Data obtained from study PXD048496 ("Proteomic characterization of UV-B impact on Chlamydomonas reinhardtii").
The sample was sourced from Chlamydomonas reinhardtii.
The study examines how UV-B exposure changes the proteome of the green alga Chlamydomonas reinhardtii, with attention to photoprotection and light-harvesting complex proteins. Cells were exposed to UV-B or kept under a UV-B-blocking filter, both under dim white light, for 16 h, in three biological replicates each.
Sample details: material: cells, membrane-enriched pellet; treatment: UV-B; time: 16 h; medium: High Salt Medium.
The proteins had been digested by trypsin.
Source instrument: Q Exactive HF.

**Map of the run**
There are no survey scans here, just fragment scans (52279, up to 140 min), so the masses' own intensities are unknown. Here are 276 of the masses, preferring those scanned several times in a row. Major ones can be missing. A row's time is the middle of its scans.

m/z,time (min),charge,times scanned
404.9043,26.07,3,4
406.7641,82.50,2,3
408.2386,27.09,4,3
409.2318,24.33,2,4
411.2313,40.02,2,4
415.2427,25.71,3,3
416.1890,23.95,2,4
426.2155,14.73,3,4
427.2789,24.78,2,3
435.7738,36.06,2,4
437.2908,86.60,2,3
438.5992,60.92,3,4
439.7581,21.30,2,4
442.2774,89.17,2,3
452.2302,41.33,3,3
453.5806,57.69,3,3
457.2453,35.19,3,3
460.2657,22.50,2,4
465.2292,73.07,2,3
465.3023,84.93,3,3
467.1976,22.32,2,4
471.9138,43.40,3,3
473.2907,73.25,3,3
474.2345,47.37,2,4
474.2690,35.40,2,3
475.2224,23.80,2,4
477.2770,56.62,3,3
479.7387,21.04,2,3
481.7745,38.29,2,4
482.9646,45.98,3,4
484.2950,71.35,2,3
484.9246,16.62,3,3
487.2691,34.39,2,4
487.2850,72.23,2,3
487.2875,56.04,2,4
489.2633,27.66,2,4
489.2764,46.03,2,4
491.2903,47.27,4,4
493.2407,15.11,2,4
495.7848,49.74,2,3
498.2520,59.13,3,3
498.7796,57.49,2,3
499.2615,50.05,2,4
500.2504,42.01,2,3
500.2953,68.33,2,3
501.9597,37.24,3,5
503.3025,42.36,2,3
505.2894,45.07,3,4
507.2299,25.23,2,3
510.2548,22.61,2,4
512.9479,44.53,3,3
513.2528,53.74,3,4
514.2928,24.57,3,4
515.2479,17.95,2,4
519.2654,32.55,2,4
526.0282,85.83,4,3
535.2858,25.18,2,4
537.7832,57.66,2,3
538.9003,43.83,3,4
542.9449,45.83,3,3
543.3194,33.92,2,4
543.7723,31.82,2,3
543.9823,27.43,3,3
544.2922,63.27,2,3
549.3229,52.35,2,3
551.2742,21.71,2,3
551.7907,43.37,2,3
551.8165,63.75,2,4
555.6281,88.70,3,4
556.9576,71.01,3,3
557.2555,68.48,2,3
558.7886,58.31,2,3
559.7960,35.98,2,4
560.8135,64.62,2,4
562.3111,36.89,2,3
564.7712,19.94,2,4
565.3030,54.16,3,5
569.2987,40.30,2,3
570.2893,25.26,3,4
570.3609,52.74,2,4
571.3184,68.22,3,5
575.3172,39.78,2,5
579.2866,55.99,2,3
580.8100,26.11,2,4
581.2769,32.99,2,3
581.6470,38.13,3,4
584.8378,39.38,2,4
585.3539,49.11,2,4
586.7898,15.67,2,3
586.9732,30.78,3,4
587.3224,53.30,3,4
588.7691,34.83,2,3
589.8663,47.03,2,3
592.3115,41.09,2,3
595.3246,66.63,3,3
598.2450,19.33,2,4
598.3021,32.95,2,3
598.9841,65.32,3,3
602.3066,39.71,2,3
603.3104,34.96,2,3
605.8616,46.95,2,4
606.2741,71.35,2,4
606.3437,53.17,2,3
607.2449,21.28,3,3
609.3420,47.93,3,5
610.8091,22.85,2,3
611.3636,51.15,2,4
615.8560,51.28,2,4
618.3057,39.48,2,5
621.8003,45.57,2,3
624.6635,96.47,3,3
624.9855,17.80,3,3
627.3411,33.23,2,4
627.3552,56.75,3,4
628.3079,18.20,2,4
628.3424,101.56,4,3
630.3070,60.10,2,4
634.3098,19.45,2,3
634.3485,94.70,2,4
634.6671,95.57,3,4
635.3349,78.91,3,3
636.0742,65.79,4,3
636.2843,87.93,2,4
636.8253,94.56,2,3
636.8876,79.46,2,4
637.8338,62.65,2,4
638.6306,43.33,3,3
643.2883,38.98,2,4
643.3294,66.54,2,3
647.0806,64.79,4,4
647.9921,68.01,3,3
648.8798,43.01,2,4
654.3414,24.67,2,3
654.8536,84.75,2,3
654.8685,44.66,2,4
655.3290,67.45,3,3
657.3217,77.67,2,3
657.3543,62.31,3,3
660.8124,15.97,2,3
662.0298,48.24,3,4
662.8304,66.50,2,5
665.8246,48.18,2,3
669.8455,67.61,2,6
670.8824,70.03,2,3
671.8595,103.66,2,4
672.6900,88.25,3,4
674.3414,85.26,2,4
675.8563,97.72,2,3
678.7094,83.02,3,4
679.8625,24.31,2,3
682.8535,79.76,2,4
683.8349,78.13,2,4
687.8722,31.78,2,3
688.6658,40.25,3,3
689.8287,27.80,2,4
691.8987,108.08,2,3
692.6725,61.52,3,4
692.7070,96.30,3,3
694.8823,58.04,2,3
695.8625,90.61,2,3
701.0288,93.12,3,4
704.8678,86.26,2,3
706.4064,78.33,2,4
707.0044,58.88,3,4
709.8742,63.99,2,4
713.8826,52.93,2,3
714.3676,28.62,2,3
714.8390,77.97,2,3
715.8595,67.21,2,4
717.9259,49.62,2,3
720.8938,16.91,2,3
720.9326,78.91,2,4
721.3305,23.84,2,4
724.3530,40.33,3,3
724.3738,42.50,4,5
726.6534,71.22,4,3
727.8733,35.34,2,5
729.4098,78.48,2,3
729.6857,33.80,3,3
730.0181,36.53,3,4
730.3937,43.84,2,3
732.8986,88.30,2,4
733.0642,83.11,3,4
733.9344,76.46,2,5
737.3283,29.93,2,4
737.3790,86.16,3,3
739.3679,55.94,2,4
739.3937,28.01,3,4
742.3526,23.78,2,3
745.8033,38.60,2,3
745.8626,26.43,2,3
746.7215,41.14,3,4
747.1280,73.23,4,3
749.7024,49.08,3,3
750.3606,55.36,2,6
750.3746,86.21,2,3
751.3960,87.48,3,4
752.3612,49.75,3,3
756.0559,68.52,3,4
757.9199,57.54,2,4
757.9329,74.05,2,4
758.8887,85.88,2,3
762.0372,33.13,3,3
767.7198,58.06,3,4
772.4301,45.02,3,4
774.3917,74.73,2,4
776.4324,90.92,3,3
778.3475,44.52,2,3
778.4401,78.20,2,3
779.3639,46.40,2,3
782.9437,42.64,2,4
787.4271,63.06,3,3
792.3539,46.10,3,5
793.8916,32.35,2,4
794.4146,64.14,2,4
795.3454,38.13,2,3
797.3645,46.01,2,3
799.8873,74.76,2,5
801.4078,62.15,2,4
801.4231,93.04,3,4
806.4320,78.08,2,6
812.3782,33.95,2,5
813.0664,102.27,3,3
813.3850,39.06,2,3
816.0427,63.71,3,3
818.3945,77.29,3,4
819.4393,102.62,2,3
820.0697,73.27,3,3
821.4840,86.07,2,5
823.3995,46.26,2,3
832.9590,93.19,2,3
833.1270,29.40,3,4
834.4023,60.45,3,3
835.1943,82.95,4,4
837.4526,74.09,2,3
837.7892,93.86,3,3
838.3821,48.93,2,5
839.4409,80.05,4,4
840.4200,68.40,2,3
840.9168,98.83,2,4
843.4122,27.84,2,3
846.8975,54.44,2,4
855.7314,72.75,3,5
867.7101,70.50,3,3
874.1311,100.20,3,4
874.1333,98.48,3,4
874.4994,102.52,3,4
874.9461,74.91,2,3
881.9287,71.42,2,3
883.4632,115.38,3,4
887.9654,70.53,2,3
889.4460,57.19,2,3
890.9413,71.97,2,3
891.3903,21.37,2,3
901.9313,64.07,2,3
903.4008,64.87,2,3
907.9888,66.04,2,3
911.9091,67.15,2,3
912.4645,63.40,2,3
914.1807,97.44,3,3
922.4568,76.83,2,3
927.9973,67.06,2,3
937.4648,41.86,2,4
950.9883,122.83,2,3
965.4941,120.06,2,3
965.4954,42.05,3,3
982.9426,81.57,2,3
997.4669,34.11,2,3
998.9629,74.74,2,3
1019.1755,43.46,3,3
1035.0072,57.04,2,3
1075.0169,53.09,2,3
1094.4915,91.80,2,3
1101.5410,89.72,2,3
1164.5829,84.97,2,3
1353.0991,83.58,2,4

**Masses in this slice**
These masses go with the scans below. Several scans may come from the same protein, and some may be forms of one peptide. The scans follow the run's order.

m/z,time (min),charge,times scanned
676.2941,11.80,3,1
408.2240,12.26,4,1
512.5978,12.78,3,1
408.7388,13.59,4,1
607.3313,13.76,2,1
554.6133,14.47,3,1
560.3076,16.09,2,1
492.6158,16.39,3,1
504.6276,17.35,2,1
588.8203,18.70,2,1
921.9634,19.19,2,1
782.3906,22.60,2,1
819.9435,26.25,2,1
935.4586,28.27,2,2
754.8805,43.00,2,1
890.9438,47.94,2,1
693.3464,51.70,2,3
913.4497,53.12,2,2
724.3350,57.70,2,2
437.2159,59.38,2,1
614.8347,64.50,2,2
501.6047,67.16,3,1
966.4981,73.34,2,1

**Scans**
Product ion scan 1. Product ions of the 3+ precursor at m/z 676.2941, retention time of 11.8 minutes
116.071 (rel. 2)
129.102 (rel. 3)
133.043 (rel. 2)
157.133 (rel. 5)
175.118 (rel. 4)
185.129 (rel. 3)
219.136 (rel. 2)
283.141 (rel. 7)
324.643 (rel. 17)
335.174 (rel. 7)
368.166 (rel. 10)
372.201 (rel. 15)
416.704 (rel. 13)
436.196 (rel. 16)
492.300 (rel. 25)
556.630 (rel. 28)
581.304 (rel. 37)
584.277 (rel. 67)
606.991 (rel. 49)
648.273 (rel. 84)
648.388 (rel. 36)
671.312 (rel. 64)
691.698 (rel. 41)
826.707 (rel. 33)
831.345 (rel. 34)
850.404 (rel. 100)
Top candidate: ALTAHSPGDPANC(+57.02)SPDNM(+15.99)R
Conf.: 0.90
Next best: none close
Assignments: 850.404 (b(9)) | 648.273 (y(5)) | 584.277 (y(5)-64) | 671.312 (y(6)-64) | 581.304 (b(6)) | 831.345 (y(7)-64) | 324.643 (y(5)^2+) | 436.196 (y(3)) | 372.201 (y(3)-64) | 416.704 (b(9)-18^2+) | 283.141 (int(PAN)) | 157.133 (a(2)) | 175.118 (y(1)) | 185.129 (b(2)) | 133.043 (immonium C(cam))

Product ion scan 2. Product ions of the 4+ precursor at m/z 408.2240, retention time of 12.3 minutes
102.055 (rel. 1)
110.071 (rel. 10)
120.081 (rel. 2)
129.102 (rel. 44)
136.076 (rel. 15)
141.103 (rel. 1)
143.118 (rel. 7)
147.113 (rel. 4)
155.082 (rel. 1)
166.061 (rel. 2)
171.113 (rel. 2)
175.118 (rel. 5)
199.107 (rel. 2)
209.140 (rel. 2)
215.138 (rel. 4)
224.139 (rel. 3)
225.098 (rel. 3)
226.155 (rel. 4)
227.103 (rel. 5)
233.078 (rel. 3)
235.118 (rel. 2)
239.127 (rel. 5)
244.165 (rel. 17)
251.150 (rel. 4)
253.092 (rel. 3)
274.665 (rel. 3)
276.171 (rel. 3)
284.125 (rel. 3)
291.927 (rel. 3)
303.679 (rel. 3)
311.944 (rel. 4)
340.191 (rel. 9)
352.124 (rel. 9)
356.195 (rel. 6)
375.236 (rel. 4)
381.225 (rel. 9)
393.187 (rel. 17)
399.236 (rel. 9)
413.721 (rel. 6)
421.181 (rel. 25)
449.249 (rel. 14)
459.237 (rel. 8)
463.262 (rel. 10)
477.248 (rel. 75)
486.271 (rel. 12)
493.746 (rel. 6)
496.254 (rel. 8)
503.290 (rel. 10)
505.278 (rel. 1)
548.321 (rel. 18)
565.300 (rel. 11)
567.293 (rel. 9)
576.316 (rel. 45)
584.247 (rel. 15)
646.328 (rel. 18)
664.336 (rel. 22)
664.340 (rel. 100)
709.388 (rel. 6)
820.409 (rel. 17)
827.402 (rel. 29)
Top candidate: VKPEIHVYPADHPK
Conf.: 0.99
Next best: none close
Assignments: 664.340 (y(6)) | 477.248 (int(PEIH)) | 576.316 (int(PEIHV)) | 129.102 (y(1)-18) | 827.402 (y(7)) | 421.181 (int(PADH)) | 646.328 (y(6)-18) | 244.165 (y(2)) | 136.076 (immonium Y) | 110.071 (immonium H) | 381.225 (y(3)) | 567.293 (y(5)) | 496.254 (y(4)) | 226.155 (y(2)-18) | 147.113 (y(1)) | 284.125 (int(PAD)) | 102.055 (immonium E)

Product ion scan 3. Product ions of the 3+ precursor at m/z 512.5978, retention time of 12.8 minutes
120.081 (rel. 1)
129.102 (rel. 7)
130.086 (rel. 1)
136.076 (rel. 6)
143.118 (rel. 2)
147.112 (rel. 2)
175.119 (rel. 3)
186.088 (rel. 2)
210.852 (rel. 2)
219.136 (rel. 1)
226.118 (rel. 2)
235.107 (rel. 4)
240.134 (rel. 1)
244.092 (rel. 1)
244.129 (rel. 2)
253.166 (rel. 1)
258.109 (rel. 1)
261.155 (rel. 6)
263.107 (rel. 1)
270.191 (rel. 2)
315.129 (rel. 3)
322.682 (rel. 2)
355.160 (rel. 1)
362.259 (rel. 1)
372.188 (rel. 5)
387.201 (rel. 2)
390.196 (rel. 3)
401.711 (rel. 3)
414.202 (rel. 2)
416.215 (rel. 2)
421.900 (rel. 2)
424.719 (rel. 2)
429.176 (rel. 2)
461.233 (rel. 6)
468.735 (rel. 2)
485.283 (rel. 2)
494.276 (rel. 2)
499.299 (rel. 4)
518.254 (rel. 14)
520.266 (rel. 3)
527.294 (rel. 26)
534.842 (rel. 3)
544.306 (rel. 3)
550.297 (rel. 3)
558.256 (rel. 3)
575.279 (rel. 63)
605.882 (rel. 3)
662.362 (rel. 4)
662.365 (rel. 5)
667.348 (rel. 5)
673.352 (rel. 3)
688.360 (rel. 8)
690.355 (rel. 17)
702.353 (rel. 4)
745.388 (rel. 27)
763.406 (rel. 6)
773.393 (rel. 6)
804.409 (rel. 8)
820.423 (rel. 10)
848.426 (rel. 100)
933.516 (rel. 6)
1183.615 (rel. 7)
Top candidate: LRQEYTGLGGAENK
Conf.: 0.99
Next best: none close
Assignments: 848.426 (b(7)) | 575.279 (y(6)) | 745.388 (y(8)) | 527.294 (b(4)) | 690.355 (b(5)) | 518.254 (y(5)) | 820.423 (a(7)) | 688.360 (y(7)) | 129.102 (y(1)-18) | 773.393 (b(6)-18) | 136.076 (immonium Y) | 261.155 (y(2)) | 461.233 (y(4)) | 372.188 (y(3)-18) | 662.362 (a(5)) | 499.299 (a(4)) | 315.129 (int(AEN)) | 558.256 (y(6)-17) | 390.196 (y(3)) | 147.112 (y(1)) | 387.201 (b(6)-18^2+) | 244.129 (y(2)-17) | 424.719 (b(7)^2+) | 186.088 (int(GGA)) | 270.191 (b(2)) | 253.166 (b(2)-17) | 244.092 (int(EN)) | 258.109 (int(QE)) | 130.086 (y(1)-17)

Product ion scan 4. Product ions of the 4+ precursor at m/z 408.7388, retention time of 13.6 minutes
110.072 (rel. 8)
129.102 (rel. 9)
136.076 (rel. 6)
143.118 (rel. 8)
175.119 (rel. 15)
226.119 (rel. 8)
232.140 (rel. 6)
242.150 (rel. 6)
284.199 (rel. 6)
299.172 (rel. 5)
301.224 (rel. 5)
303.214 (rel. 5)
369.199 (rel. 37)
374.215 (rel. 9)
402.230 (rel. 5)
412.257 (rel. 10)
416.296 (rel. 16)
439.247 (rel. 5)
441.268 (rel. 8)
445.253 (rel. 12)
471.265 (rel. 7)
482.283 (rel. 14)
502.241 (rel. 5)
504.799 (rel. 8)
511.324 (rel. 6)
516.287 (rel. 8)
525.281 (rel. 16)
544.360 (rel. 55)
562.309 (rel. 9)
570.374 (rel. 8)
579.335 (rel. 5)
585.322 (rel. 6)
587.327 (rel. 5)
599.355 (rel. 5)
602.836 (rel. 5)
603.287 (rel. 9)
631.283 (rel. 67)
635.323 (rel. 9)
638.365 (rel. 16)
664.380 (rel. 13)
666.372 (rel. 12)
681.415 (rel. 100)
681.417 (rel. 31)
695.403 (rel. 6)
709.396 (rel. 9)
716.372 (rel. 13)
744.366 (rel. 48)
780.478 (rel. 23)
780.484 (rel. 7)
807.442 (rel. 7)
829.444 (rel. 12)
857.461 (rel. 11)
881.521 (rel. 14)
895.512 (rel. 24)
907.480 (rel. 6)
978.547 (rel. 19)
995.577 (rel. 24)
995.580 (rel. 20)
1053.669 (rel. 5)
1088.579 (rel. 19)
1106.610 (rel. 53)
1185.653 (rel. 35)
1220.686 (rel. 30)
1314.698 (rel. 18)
Top candidate: LGLQPQNTVHQLKR
Conf.: 0.99
Next best: none close
Assignments: 681.415 (y(5)) | 544.360 (y(4)) | 1106.610 (y(9)-17) | 1220.686 (y(10)) | 995.577 (y(8)) | 978.547 (y(8)-17) | 1088.579 (b(10)) | 416.296 (y(3)) | 175.119 (y(1)) | 881.521 (y(7)) | 664.380 (y(5)-17) | 666.372 (y(11)-17^2+) | 412.257 (b(4)) | 562.309 (y(9)^2+) | 226.119 (int(QP)) | 441.268 (y(7)^2+) | 110.072 (immonium H) | 143.118 (a(2)) | 780.484 (y(6)) | 284.199 (b(3)) | 242.150 (int(LQ)) | 303.214 (y(2)) | 299.172 (int(GLQ))
Probably co-isolated: RAPEALAAAAAGR (3+, m/z 408.90): 232.140 (y(2)) | 374.215 (y(4)) | 445.253 (y(5)) | 516.287 (y(6)) | 525.281 (b(5)) | 587.327 (y(7)) | 638.365 (b(6)) | 709.396 (b(7))

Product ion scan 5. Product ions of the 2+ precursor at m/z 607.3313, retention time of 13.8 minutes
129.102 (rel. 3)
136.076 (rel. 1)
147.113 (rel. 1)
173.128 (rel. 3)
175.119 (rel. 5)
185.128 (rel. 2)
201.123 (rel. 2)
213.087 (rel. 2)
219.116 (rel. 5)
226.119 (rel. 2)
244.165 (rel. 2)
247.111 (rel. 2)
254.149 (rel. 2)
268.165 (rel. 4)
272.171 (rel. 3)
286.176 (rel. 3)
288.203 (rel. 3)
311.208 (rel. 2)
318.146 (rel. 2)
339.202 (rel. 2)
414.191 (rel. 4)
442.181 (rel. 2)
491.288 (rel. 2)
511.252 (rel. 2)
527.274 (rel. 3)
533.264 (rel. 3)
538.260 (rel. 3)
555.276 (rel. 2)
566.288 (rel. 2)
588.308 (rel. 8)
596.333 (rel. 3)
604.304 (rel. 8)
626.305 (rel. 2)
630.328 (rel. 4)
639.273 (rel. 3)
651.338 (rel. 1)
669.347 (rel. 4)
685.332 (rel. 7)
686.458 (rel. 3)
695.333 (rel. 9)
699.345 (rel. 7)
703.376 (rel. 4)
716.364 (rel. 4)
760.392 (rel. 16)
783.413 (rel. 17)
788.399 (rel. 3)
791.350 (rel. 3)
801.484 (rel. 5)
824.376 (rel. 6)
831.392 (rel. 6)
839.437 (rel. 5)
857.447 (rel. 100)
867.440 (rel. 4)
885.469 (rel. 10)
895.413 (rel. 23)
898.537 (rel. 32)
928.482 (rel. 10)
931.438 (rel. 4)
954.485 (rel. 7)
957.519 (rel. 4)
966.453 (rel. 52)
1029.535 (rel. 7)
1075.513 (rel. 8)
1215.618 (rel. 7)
Top candidate: LATAPGVASAAER
Conf.: 0.99
Next best: none close
Assignments: 857.447 (y(9)) | 760.392 (y(8)) | 928.482 (y(10)) | 604.304 (y(6)) | 1029.535 (y(11)) | 839.437 (y(9)-18) | 175.119 (y(1)) | 268.165 (b(3)-18) | 703.376 (y(7)) | 286.176 (b(3)) | 533.264 (y(5)) | 226.119 (int(APG)) | 185.128 (b(2)) | 254.149 (int(PGV)) | 339.202 (b(4)-18)

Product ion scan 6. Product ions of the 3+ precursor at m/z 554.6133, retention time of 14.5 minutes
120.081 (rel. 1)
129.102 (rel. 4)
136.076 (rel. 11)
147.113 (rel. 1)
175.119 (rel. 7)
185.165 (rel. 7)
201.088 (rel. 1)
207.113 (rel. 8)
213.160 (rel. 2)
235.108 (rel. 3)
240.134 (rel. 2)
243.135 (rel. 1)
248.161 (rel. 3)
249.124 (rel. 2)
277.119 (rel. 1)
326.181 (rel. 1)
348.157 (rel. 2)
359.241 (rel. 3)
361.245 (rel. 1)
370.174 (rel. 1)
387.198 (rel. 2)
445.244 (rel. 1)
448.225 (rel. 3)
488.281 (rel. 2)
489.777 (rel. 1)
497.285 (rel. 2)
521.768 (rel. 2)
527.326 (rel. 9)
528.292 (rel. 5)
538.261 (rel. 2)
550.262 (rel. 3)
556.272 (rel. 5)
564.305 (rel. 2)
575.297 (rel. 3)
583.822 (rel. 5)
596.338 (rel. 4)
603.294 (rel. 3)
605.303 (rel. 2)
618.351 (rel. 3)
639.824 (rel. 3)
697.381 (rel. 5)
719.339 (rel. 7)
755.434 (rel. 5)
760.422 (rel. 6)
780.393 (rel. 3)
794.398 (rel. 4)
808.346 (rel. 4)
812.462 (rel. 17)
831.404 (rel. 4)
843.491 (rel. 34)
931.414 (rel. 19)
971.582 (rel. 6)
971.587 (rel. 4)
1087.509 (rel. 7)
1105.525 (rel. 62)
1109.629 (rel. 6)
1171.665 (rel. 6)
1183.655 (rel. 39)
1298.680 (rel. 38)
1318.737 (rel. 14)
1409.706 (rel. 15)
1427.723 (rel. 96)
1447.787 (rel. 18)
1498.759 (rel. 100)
Top candidate: YAEDQSRGPAVEALR
Conf.: 0.99
Next best: none close
Assignments: 1498.759 (y(14)) | 1427.723 (y(13)) | 1183.655 (y(11)) | 1298.680 (y(12)) | 812.462 (y(8)) | 1409.706 (y(13)-18) | 136.076 (immonium Y) | 207.113 (a(2)) | 175.119 (y(1)) | 755.434 (y(7)) | 583.822 (y(11)-17^2+) | 235.108 (b(2)) | 359.241 (y(3)) | 488.281 (y(4)) | 201.088 (int(AE))
Probably co-isolated: VIEFAEKPKGEALTK (3+, m/z 553.98): 147.113 (y(1)) | 213.160 (b(2)) | 248.161 (y(2)) | 361.245 (y(3)) | 843.491 (y(8)) | 971.587 (y(9)) | 1171.665 (y(11)) | 1318.737 (y(12)) | 1447.787 (y(13))

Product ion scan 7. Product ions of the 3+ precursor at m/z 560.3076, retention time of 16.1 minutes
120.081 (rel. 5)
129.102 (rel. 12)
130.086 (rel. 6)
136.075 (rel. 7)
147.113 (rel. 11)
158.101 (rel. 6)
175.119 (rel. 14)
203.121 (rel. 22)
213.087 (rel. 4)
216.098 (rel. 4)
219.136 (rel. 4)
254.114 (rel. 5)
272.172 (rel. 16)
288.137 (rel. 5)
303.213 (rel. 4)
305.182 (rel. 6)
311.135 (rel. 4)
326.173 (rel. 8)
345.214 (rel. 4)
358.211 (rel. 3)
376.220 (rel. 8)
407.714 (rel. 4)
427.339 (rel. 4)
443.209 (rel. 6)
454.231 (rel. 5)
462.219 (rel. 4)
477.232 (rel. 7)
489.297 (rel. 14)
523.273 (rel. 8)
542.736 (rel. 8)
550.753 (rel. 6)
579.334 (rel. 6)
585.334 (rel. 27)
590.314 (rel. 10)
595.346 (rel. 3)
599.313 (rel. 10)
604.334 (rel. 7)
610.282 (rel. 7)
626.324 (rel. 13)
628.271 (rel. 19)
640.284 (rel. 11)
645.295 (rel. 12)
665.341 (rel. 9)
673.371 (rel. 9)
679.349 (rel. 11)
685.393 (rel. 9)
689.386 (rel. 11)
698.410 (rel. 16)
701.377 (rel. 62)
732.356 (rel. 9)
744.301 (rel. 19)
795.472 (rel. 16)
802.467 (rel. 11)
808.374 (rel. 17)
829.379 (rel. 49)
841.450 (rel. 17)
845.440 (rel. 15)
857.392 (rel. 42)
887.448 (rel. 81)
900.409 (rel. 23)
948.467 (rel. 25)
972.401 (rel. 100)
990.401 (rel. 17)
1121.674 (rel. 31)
Top candidate: QAAPRSANTSPLGRPR
Conf.: 0.45
Next best: other 0.55
Assignments: 272.172 (y(2)) | 175.119 (y(1)) | 626.324 (b(13)^2+) | 665.341 (b(7)-17) | 254.114 (b(3)-17)

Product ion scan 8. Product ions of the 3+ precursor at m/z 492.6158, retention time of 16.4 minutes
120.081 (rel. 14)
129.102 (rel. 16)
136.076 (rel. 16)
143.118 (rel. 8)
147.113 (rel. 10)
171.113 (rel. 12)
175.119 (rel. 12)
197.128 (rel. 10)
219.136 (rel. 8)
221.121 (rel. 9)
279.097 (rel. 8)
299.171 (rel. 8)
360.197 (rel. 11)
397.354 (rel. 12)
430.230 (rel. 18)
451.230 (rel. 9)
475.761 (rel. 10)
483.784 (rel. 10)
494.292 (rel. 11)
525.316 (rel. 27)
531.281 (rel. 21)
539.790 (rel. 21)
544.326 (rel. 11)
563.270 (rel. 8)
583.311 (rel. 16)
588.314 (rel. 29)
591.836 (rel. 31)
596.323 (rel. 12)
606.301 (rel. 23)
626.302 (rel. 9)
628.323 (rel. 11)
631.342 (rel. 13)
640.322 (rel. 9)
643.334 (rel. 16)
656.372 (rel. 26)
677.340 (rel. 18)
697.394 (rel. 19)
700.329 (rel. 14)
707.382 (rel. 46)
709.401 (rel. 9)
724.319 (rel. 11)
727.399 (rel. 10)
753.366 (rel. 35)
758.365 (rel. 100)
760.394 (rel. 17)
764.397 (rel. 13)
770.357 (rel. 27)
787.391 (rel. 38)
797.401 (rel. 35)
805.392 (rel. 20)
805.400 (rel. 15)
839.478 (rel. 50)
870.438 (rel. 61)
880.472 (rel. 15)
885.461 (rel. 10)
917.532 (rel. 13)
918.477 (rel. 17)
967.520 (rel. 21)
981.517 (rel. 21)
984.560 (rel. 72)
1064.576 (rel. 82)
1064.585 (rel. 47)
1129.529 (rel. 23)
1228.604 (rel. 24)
Compared with scan 4, this peptide measures about 156.10 Da lighter. Shifted by that mass: that scan's y(2) to 147.113 (y(1) here), y(5) to 525.316 (y(4) here), y(8) to 839.478 (y(7) here), y(10) to 1064.585 (y(9) here).
Top candidate: LGLQPQNTVHQLK
Conf.: 0.99
Next best: none close
Assignments: 839.478 (y(7)) | 1064.585 (y(9)) | 588.314 (y(10)-17^2+) | 525.316 (y(4)) | 129.102 (y(1)-18) | 171.113 (b(2)) | 147.113 (y(1)) | 475.761 (y(8)-17^2+) | 143.118 (a(2))

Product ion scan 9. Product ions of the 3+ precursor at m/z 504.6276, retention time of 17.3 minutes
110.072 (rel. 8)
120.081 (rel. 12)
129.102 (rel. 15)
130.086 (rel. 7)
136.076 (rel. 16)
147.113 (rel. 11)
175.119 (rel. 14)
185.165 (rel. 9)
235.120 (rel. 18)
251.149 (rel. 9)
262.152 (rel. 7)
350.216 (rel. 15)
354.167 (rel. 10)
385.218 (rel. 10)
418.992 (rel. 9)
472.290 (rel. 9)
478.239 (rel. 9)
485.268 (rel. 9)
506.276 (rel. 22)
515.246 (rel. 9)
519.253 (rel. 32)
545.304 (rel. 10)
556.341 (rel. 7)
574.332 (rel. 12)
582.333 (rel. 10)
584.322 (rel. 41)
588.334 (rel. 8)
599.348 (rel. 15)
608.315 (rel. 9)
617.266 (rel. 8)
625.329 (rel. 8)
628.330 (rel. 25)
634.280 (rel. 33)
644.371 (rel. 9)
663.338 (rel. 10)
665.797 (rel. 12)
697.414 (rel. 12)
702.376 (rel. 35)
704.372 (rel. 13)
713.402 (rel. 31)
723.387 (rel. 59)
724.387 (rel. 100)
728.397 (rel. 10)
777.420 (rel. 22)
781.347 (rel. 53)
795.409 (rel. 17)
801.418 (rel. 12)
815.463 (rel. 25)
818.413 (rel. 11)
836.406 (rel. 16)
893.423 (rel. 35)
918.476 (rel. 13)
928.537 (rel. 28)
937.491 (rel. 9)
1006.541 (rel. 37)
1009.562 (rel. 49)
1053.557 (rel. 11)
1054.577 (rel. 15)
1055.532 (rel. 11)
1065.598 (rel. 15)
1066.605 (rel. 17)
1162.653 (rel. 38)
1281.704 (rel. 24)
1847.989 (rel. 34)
Top candidate: VLHPHLLNENVVK
Conf.: 0.99
Next best: none close
Assignments: 584.322 (b(5)) | 1162.653 (y(10)) | 702.376 (y(6)) | 928.537 (y(8)) | 815.463 (y(7)) | 1281.704 (y(11)-18) | 1066.605 (y(9) isotope) | 1065.598 (y(9)) | 350.216 (b(3)) | 129.102 (y(1)-18) | 704.372 (int(PHLLNE)) | 697.414 (b(6)) | 147.113 (y(1)) | 185.165 (a(2)) | 110.072 (immonium H) | 625.329 (b(11)-17^2+) | 588.334 (y(5)) | 130.086 (y(1)-17)

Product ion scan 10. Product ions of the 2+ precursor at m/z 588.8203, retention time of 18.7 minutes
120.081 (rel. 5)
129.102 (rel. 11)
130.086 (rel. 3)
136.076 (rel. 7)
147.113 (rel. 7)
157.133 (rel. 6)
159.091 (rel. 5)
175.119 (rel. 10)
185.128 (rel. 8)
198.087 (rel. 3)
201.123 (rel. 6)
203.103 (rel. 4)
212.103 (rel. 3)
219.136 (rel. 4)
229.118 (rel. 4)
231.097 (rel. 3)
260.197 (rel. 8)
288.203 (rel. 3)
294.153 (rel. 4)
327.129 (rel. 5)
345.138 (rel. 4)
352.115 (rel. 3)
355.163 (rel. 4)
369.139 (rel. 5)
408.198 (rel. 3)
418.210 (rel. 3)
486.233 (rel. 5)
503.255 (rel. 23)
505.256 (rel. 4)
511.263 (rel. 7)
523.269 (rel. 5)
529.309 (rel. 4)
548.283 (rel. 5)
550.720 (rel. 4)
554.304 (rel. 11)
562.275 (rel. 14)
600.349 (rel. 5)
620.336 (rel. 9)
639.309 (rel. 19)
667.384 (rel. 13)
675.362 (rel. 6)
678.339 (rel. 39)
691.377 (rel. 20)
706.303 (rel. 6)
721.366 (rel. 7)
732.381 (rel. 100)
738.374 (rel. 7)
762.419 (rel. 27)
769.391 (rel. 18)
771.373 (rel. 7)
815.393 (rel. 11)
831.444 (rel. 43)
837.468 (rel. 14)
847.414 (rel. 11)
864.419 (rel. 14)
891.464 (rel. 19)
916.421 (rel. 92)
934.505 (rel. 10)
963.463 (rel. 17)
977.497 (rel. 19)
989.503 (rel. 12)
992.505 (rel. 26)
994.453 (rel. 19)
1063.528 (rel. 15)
Top candidate: LATEAAC(+57.02)TVLK
Conf.: 0.99
Next best: none close
Assignments: 762.419 (y(7)) | 992.505 (y(9)) | 691.377 (y(6)) | 891.464 (y(8)) | 1063.528 (y(10)) | 129.102 (y(1)-18) | 620.336 (y(5)) | 260.197 (y(2)) | 185.128 (b(2)) | 147.113 (y(1)) | 157.133 (a(2)) | 523.269 (y(10)-18^2+) | 130.086 (y(1)-17)

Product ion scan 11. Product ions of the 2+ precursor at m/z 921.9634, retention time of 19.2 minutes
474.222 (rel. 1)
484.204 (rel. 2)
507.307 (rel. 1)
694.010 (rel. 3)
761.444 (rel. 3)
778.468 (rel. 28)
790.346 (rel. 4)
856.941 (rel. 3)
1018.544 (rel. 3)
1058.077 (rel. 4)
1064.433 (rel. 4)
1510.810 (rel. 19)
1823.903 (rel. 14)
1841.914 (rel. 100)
Top candidate: ESDGLYVNADGPRPVPR selected as M+1
Conf.: 0.60
Next best: other 0.40
Assignments: 1841.914 (prec) | 778.468 (y(7)) | 1510.810 (y(14)) | 1064.433 (b(10)) | 761.444 (y(7)-17) | 856.941 (y(16)^2+) | 484.204 (b(5)-18)

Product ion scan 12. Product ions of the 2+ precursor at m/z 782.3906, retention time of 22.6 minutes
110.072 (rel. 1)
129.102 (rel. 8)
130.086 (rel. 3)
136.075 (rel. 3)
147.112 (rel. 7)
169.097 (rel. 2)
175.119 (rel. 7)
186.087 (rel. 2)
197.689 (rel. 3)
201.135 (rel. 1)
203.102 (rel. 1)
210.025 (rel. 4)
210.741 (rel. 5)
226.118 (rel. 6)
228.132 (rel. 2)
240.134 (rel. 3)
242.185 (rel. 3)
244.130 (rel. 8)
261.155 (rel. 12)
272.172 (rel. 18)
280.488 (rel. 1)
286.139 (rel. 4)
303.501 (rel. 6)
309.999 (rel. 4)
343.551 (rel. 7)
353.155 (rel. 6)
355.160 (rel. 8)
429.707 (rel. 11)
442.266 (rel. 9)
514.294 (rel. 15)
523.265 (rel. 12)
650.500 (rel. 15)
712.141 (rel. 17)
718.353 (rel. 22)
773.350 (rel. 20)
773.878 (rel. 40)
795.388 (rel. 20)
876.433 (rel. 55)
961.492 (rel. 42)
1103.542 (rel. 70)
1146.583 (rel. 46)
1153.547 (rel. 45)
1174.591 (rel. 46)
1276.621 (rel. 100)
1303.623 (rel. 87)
Top candidate: (+27.99)-LRQEYTGLGGAENK
Conf.: 0.25
Next best: other 0.75
Assignments: 1303.623 (b(12)) | 1103.542 (b(10)) | 876.433 (b(7)) | 1146.583 (a(11)) | 1174.591 (b(11)) | 773.878 (prec-17^2+) | 718.353 (b(5)) | 261.155 (y(2)) | 429.707 (b(7)-18^2+) | 129.102 (y(1)-18) | 244.130 (y(2)-17) | 147.112 (y(1)) | 136.075 (immonium Y) | 130.086 (y(1)-17) | 228.132 (int(GLG)) | 186.087 (int(GGA))

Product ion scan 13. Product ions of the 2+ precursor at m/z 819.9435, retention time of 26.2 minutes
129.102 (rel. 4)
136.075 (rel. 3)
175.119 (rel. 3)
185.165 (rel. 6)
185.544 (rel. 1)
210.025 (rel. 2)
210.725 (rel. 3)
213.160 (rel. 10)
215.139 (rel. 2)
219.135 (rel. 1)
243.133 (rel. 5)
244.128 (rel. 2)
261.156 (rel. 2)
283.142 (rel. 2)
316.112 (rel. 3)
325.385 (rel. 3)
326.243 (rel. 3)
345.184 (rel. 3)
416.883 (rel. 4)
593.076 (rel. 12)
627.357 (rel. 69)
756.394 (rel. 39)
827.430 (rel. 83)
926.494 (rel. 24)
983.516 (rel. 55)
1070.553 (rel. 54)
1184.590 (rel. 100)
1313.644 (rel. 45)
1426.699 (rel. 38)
Top candidate: IVLENSGVAEPQNIR
Conf.: 0.99
Next best: none close
Assignments: 1184.590 (y(11)) | 827.430 (y(7)) | 627.357 (y(5)) | 983.516 (y(9)) | 1070.553 (y(10)) | 1313.644 (y(12)) | 756.394 (y(6)) | 1426.699 (y(13)) | 926.494 (y(8)) | 213.160 (b(2)) | 185.165 (a(2)) | 243.133 (int(LE)) | 326.243 (b(3)) | 175.119 (y(1)) | 244.128 (int(SGV)) | 215.139 (int(LE-28))

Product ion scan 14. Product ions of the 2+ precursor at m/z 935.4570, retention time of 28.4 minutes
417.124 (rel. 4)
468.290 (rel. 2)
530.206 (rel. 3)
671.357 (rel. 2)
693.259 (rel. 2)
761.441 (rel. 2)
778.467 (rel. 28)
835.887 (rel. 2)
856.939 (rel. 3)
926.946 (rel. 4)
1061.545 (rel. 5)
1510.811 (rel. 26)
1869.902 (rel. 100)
Top candidate: (+27.99)-ESDGLYVNADGPRPVPR
Conf.: 0.40
Next best: other 0.60
Assignments: 1869.902 (prec) | 778.467 (y(7)) | 1510.811 (y(14)) | 1061.545 (y(10)-17) | 926.946 (prec-17^2+) | 417.124 (b(4)) | 530.206 (b(5)) | 856.939 (y(16)^2+) | 468.290 (y(4)) | 761.441 (y(7)-17) | 693.259 (b(6))

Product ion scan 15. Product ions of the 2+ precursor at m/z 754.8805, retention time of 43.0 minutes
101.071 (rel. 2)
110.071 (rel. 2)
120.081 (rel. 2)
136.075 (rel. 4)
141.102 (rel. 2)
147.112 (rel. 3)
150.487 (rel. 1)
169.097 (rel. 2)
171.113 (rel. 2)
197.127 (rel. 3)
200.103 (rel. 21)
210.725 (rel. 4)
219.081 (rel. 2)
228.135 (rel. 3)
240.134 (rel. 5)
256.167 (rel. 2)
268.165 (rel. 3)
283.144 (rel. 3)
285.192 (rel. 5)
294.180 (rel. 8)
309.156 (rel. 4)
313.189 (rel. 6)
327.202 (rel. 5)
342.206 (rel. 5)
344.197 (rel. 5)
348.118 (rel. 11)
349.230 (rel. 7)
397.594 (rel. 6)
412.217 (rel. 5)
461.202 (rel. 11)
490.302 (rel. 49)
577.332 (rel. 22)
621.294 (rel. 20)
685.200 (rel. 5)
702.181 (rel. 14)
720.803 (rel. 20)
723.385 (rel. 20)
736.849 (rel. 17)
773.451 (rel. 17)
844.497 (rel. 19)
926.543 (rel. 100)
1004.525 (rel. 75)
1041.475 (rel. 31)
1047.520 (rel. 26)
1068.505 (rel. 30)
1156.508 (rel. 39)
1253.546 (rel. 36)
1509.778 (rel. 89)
Top candidate: GAALQC(+57.02)AM(+15.99)LSPVFK
Conf.: 0.99
Next best: none close
Assignments: 1004.525 (y(9)-64) | 490.302 (y(4)) | 1068.505 (y(9)) | 577.332 (y(5)) | 200.103 (b(3)) | 773.451 (y(7)-64) | 294.180 (y(2)) | 313.189 (b(4)) | 285.192 (a(4)) | 147.112 (y(1)) | 120.081 (immonium F) | 101.071 (a(2))

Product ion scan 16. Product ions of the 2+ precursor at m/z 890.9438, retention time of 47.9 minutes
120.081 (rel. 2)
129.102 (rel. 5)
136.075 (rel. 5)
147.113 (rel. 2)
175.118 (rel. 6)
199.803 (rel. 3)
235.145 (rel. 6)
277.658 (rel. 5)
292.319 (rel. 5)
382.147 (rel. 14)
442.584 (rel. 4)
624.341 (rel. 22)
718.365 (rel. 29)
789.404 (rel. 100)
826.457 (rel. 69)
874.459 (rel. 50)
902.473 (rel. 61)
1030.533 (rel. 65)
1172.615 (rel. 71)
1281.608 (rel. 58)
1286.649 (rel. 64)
Top candidate: YAM(+15.99)LNAAQIAGVNC(+57.02)LR
Conf.: 0.99
Next best: none close
Assignments: 789.404 (y(7)) | 1172.615 (y(11)) | 1030.533 (y(9)) | 1286.649 (y(12)) | 902.473 (y(8)) | 718.365 (y(6)) | 382.147 (b(3)) | 175.118 (y(1)) | 136.075 (immonium Y)

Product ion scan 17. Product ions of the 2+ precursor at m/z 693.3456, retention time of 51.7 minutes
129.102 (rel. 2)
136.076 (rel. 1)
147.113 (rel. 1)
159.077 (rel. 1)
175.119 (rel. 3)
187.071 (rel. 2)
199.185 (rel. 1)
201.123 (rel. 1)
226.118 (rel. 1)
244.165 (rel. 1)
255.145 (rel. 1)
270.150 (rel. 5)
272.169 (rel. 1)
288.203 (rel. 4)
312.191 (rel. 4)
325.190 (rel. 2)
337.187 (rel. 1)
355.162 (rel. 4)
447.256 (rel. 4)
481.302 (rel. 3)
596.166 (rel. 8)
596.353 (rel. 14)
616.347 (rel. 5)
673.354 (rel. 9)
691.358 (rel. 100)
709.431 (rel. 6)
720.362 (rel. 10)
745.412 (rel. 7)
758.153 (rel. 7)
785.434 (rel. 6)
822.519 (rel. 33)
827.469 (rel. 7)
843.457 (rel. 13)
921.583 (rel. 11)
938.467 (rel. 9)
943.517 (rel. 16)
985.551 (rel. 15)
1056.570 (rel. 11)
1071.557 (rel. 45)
Top candidate: DAQPMNIVNDLR
Conf.: 0.99
Next best: none close
Assignments: 1071.557 (y(9)) | 616.347 (y(5)) | 288.203 (y(2)) | 175.119 (y(1)) | 187.071 (b(2)) | 159.077 (a(2))

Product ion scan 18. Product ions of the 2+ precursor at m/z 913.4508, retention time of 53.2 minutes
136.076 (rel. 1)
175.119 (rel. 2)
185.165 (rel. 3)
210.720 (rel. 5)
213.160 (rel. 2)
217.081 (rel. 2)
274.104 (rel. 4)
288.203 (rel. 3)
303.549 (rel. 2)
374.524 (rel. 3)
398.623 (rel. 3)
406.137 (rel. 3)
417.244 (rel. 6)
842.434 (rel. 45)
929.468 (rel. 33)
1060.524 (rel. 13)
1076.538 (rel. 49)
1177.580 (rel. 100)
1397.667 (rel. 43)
Top candidate: LVSEGYTFSPNVDELR
Conf.: 0.99
Next best: none close
Assignments: 1177.580 (y(10)) | 1076.538 (y(9)) | 842.434 (y(7)) | 1397.667 (y(12)) | 929.468 (y(8)) | 417.244 (y(3)) | 274.104 (int(SEG)) | 185.165 (a(2)) | 288.203 (y(2)) | 175.119 (y(1)) | 213.160 (b(2)) | 217.081 (int(SE)) | 136.076 (immonium Y)

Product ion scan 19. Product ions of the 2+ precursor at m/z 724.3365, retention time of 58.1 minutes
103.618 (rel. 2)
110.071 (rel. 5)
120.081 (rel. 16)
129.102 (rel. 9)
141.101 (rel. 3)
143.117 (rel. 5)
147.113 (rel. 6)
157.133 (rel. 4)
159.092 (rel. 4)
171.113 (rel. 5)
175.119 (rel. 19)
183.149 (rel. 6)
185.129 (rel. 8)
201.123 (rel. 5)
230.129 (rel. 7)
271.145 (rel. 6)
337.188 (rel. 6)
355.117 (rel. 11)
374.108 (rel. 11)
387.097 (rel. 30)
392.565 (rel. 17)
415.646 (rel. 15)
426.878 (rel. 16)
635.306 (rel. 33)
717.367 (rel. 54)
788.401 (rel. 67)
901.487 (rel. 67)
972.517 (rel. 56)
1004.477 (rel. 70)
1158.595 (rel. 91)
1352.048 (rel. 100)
Top candidate: EC(+57.02)DAALAWLNER
Conf.: 0.99
Next best: none close
Assignments: 1158.595 (y(10)) | 901.487 (y(7)) | 788.401 (y(6)) | 972.517 (y(8)) | 717.367 (y(5)) | 387.097 (b(3)-18) | 175.119 (y(1)) | 185.129 (int(AL)) | 159.092 (immonium W) | 157.133 (int(AL-28))

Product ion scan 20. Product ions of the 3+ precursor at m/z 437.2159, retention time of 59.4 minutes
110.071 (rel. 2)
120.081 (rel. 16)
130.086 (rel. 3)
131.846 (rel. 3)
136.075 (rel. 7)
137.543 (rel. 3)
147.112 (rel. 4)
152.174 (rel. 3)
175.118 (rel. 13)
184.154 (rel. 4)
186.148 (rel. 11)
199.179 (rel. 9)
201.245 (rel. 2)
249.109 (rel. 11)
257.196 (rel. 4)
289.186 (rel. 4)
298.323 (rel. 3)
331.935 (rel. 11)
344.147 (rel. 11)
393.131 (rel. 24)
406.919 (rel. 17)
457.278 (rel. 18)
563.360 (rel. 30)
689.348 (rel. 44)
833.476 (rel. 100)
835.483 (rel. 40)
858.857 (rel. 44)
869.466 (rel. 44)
Top candidate: unassigned

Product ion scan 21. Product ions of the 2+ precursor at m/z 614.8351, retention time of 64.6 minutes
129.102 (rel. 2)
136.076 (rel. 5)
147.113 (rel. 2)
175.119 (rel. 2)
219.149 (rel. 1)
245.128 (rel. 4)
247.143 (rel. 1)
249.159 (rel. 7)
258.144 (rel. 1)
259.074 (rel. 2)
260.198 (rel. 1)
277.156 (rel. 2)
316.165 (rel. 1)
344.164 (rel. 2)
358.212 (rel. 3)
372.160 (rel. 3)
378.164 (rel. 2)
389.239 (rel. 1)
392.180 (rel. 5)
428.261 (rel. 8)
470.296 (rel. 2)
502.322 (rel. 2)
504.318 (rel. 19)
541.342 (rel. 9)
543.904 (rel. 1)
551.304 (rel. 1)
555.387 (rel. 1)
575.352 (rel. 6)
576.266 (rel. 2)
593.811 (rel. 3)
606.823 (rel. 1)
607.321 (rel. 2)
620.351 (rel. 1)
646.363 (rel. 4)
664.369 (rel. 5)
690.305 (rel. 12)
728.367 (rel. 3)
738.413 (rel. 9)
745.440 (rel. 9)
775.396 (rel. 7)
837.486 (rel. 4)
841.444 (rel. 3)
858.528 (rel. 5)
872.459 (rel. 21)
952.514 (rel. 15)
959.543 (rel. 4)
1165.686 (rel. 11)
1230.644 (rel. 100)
Top candidate: LYDVYAPFIK
Conf.: 0.99
Next best: none close
Assignments: 504.318 (y(4)) | 952.514 (y(8)) | 738.413 (y(6)) | 249.159 (a(2)) | 575.352 (y(5)) | 136.076 (immonium Y) | 392.180 (b(3)) | 837.486 (y(7)) | 358.212 (int(PFI)) | 378.164 (int(YDV)) | 277.156 (b(2)) | 147.113 (y(1)) | 129.102 (y(1)-18) | 260.198 (y(2)) | 316.165 (int(APF))

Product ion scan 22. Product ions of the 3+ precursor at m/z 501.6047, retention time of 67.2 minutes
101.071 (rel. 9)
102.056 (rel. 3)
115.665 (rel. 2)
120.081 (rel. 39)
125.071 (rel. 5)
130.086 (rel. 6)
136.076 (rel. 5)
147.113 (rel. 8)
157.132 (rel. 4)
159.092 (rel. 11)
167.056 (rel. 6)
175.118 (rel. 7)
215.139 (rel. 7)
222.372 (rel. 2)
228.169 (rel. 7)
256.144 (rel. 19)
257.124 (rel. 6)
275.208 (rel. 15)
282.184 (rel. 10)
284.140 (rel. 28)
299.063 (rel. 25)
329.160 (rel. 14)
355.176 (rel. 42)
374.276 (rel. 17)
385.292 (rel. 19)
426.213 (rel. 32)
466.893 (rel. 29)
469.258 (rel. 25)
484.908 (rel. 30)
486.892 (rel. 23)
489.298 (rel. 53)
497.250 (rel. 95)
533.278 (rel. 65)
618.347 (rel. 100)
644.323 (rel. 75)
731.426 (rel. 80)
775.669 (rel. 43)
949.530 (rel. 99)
Top candidate: GAPWAAAFLEDVKK
Conf.: 0.99
Next best: none close
Assignments: 618.347 (y(5)) | 949.530 (y(8)) | 497.250 (int(PWAAA)) | 731.426 (y(6)) | 644.323 (int(PWAAAF)) | 489.298 (y(4)) | 355.176 (int(APW)) | 120.081 (immonium F) | 426.213 (int(APWA)) | 284.140 (int(PW)) | 256.144 (int(PW-28)) | 374.276 (y(3)) | 275.208 (y(2)) | 329.160 (int(WAA)) | 159.092 (immonium W) | 101.071 (a(2)) | 147.113 (y(1)) | 228.169 (int(VK)) | 130.086 (y(1)-17) | 102.056 (immonium E)

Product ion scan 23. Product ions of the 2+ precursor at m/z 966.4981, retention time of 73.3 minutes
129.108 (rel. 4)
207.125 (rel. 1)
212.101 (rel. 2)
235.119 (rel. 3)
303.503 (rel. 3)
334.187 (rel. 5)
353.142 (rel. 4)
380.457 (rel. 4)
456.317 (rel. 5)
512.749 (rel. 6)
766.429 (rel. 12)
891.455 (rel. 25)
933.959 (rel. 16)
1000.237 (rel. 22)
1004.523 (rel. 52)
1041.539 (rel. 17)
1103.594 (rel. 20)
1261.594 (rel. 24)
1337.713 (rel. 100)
Top candidate: (-17.03)-QGSPLEPHVLPYLVEDR
Conf.: 0.90
Next best: none close
Assignments: 1337.713 (y(11)) | 1004.523 (y(8)) | 891.455 (y(7)) | 1103.594 (y(9)) | 1041.539 (b(10)) | 512.749 (b(10)-17^2+) | 334.187 (int(PHV)) | 353.142 (b(4)) | 235.119 (int(PH))

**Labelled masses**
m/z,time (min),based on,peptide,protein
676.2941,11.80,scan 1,ALTAHSPGDPANC(+57.02)SPDNM(+15.99)R,COP-II coat subunit (A0A2K3E191)
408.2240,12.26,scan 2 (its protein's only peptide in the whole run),VKPEIHVYPADHPK,Uncharacterized protein (A8INR7) (rests on one peptide)
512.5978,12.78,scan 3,LRQEYTGLGGAENK,Lipid desaturase domain-containing protein (A0A2K3CVL1)
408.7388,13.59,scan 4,LGLQPQNTVHQLKR,Uncharacterized protein (A0A2K3CVB0)
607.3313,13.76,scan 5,LATAPGVASAAER,Peptidase S59 domain-containing protein (A0A2K3E0Z7)
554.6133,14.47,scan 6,YAEDQSRGPAVEALR,Uncharacterized protein (A0A2K3CVB0)
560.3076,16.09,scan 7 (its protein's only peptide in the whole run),QAAPRSANTSPLGRPR (only a guess),"Uncharacterized protein (A0A2K3DRQ1), if the peptide is right (rests on one peptide)"
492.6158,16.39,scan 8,LGLQPQNTVHQLK,Uncharacterized protein (A0A2K3CVB0)
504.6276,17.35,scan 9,VLHPHLLNENVVK,Alanine aminotransferase (Q42685)
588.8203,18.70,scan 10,LATEAAC(+57.02)TVLK,CCT-theta (A8IF08)
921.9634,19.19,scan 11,ESDGLYVNADGPRPVPR selected as M+1 (uncertain),"Lipid desaturase domain-containing protein (A0A2K3CVL1), if the peptide is right"
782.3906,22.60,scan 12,(+27.99)-LRQEYTGLGGAENK (only a guess),"Lipid desaturase domain-containing protein (A0A2K3CVL1), if the peptide is right"
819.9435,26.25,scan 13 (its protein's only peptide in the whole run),IVLENSGVAEPQNIR,CobW/HypB/UreG nucleotide-binding domain-containing protein (A0A2K3DFB7) (rests on one peptide)
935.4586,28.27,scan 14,(+27.99)-ESDGLYVNADGPRPVPR (only a guess),"Lipid desaturase domain-containing protein (A0A2K3CVL1), if the peptide is right"
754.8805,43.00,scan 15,GAALQC(+57.02)AM(+15.99)LSPVFK,Uncharacterized protein (A0A2K3CVB0)
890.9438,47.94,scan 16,YAM(+15.99)LNAAQIAGVNC(+57.02)LR,Uncharacterized protein (A0A2K3CVB0)
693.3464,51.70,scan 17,DAQPMNIVNDLR,EIF6
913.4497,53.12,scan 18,LVSEGYTFSPNVDELR,Peptidase S59 domain-containing protein (A0A2K3E0Z7)
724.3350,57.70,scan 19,EC(+57.02)DAALAWLNER,Uncharacterized protein (A0A2K3CVB0)
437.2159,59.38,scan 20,no label,-
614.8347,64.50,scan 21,LYDVYAPFIK,Uncharacterized protein (A0A2K3CVB0)
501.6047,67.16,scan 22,GAPWAAAFLEDVKK,Uncharacterized protein (A8HTX7)
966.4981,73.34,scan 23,(-17.03)-QGSPLEPHVLPYLVEDR,COP-II coat subunit (A0A2K3E191)

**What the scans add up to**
- Scans 1 and 23: 2 peptides of COP-II coat subunit (CHLRE_02g091150v5, A0A2K3E191). These scans cover residues 308-326 and 1007-1023 of its 1044 residues.
- Scans 4, 6, 8, 15, 16, 19 and 21: 7 peptides of Uncharacterized protein (CHLRE_16g677000v5, A0A2K3CVB0). These scans cover residues 30-43, 128-143, 346-359, 576-585, 633-647 and 678-689 of its 774 residues.
- Scans 5 and 18: 2 peptides of Peptidase S59 domain-containing protein (CHLRE_02g086887v5, A0A2K3E0Z7). These scans cover residues 882-897 and 1921-1933 of its 2327 residues.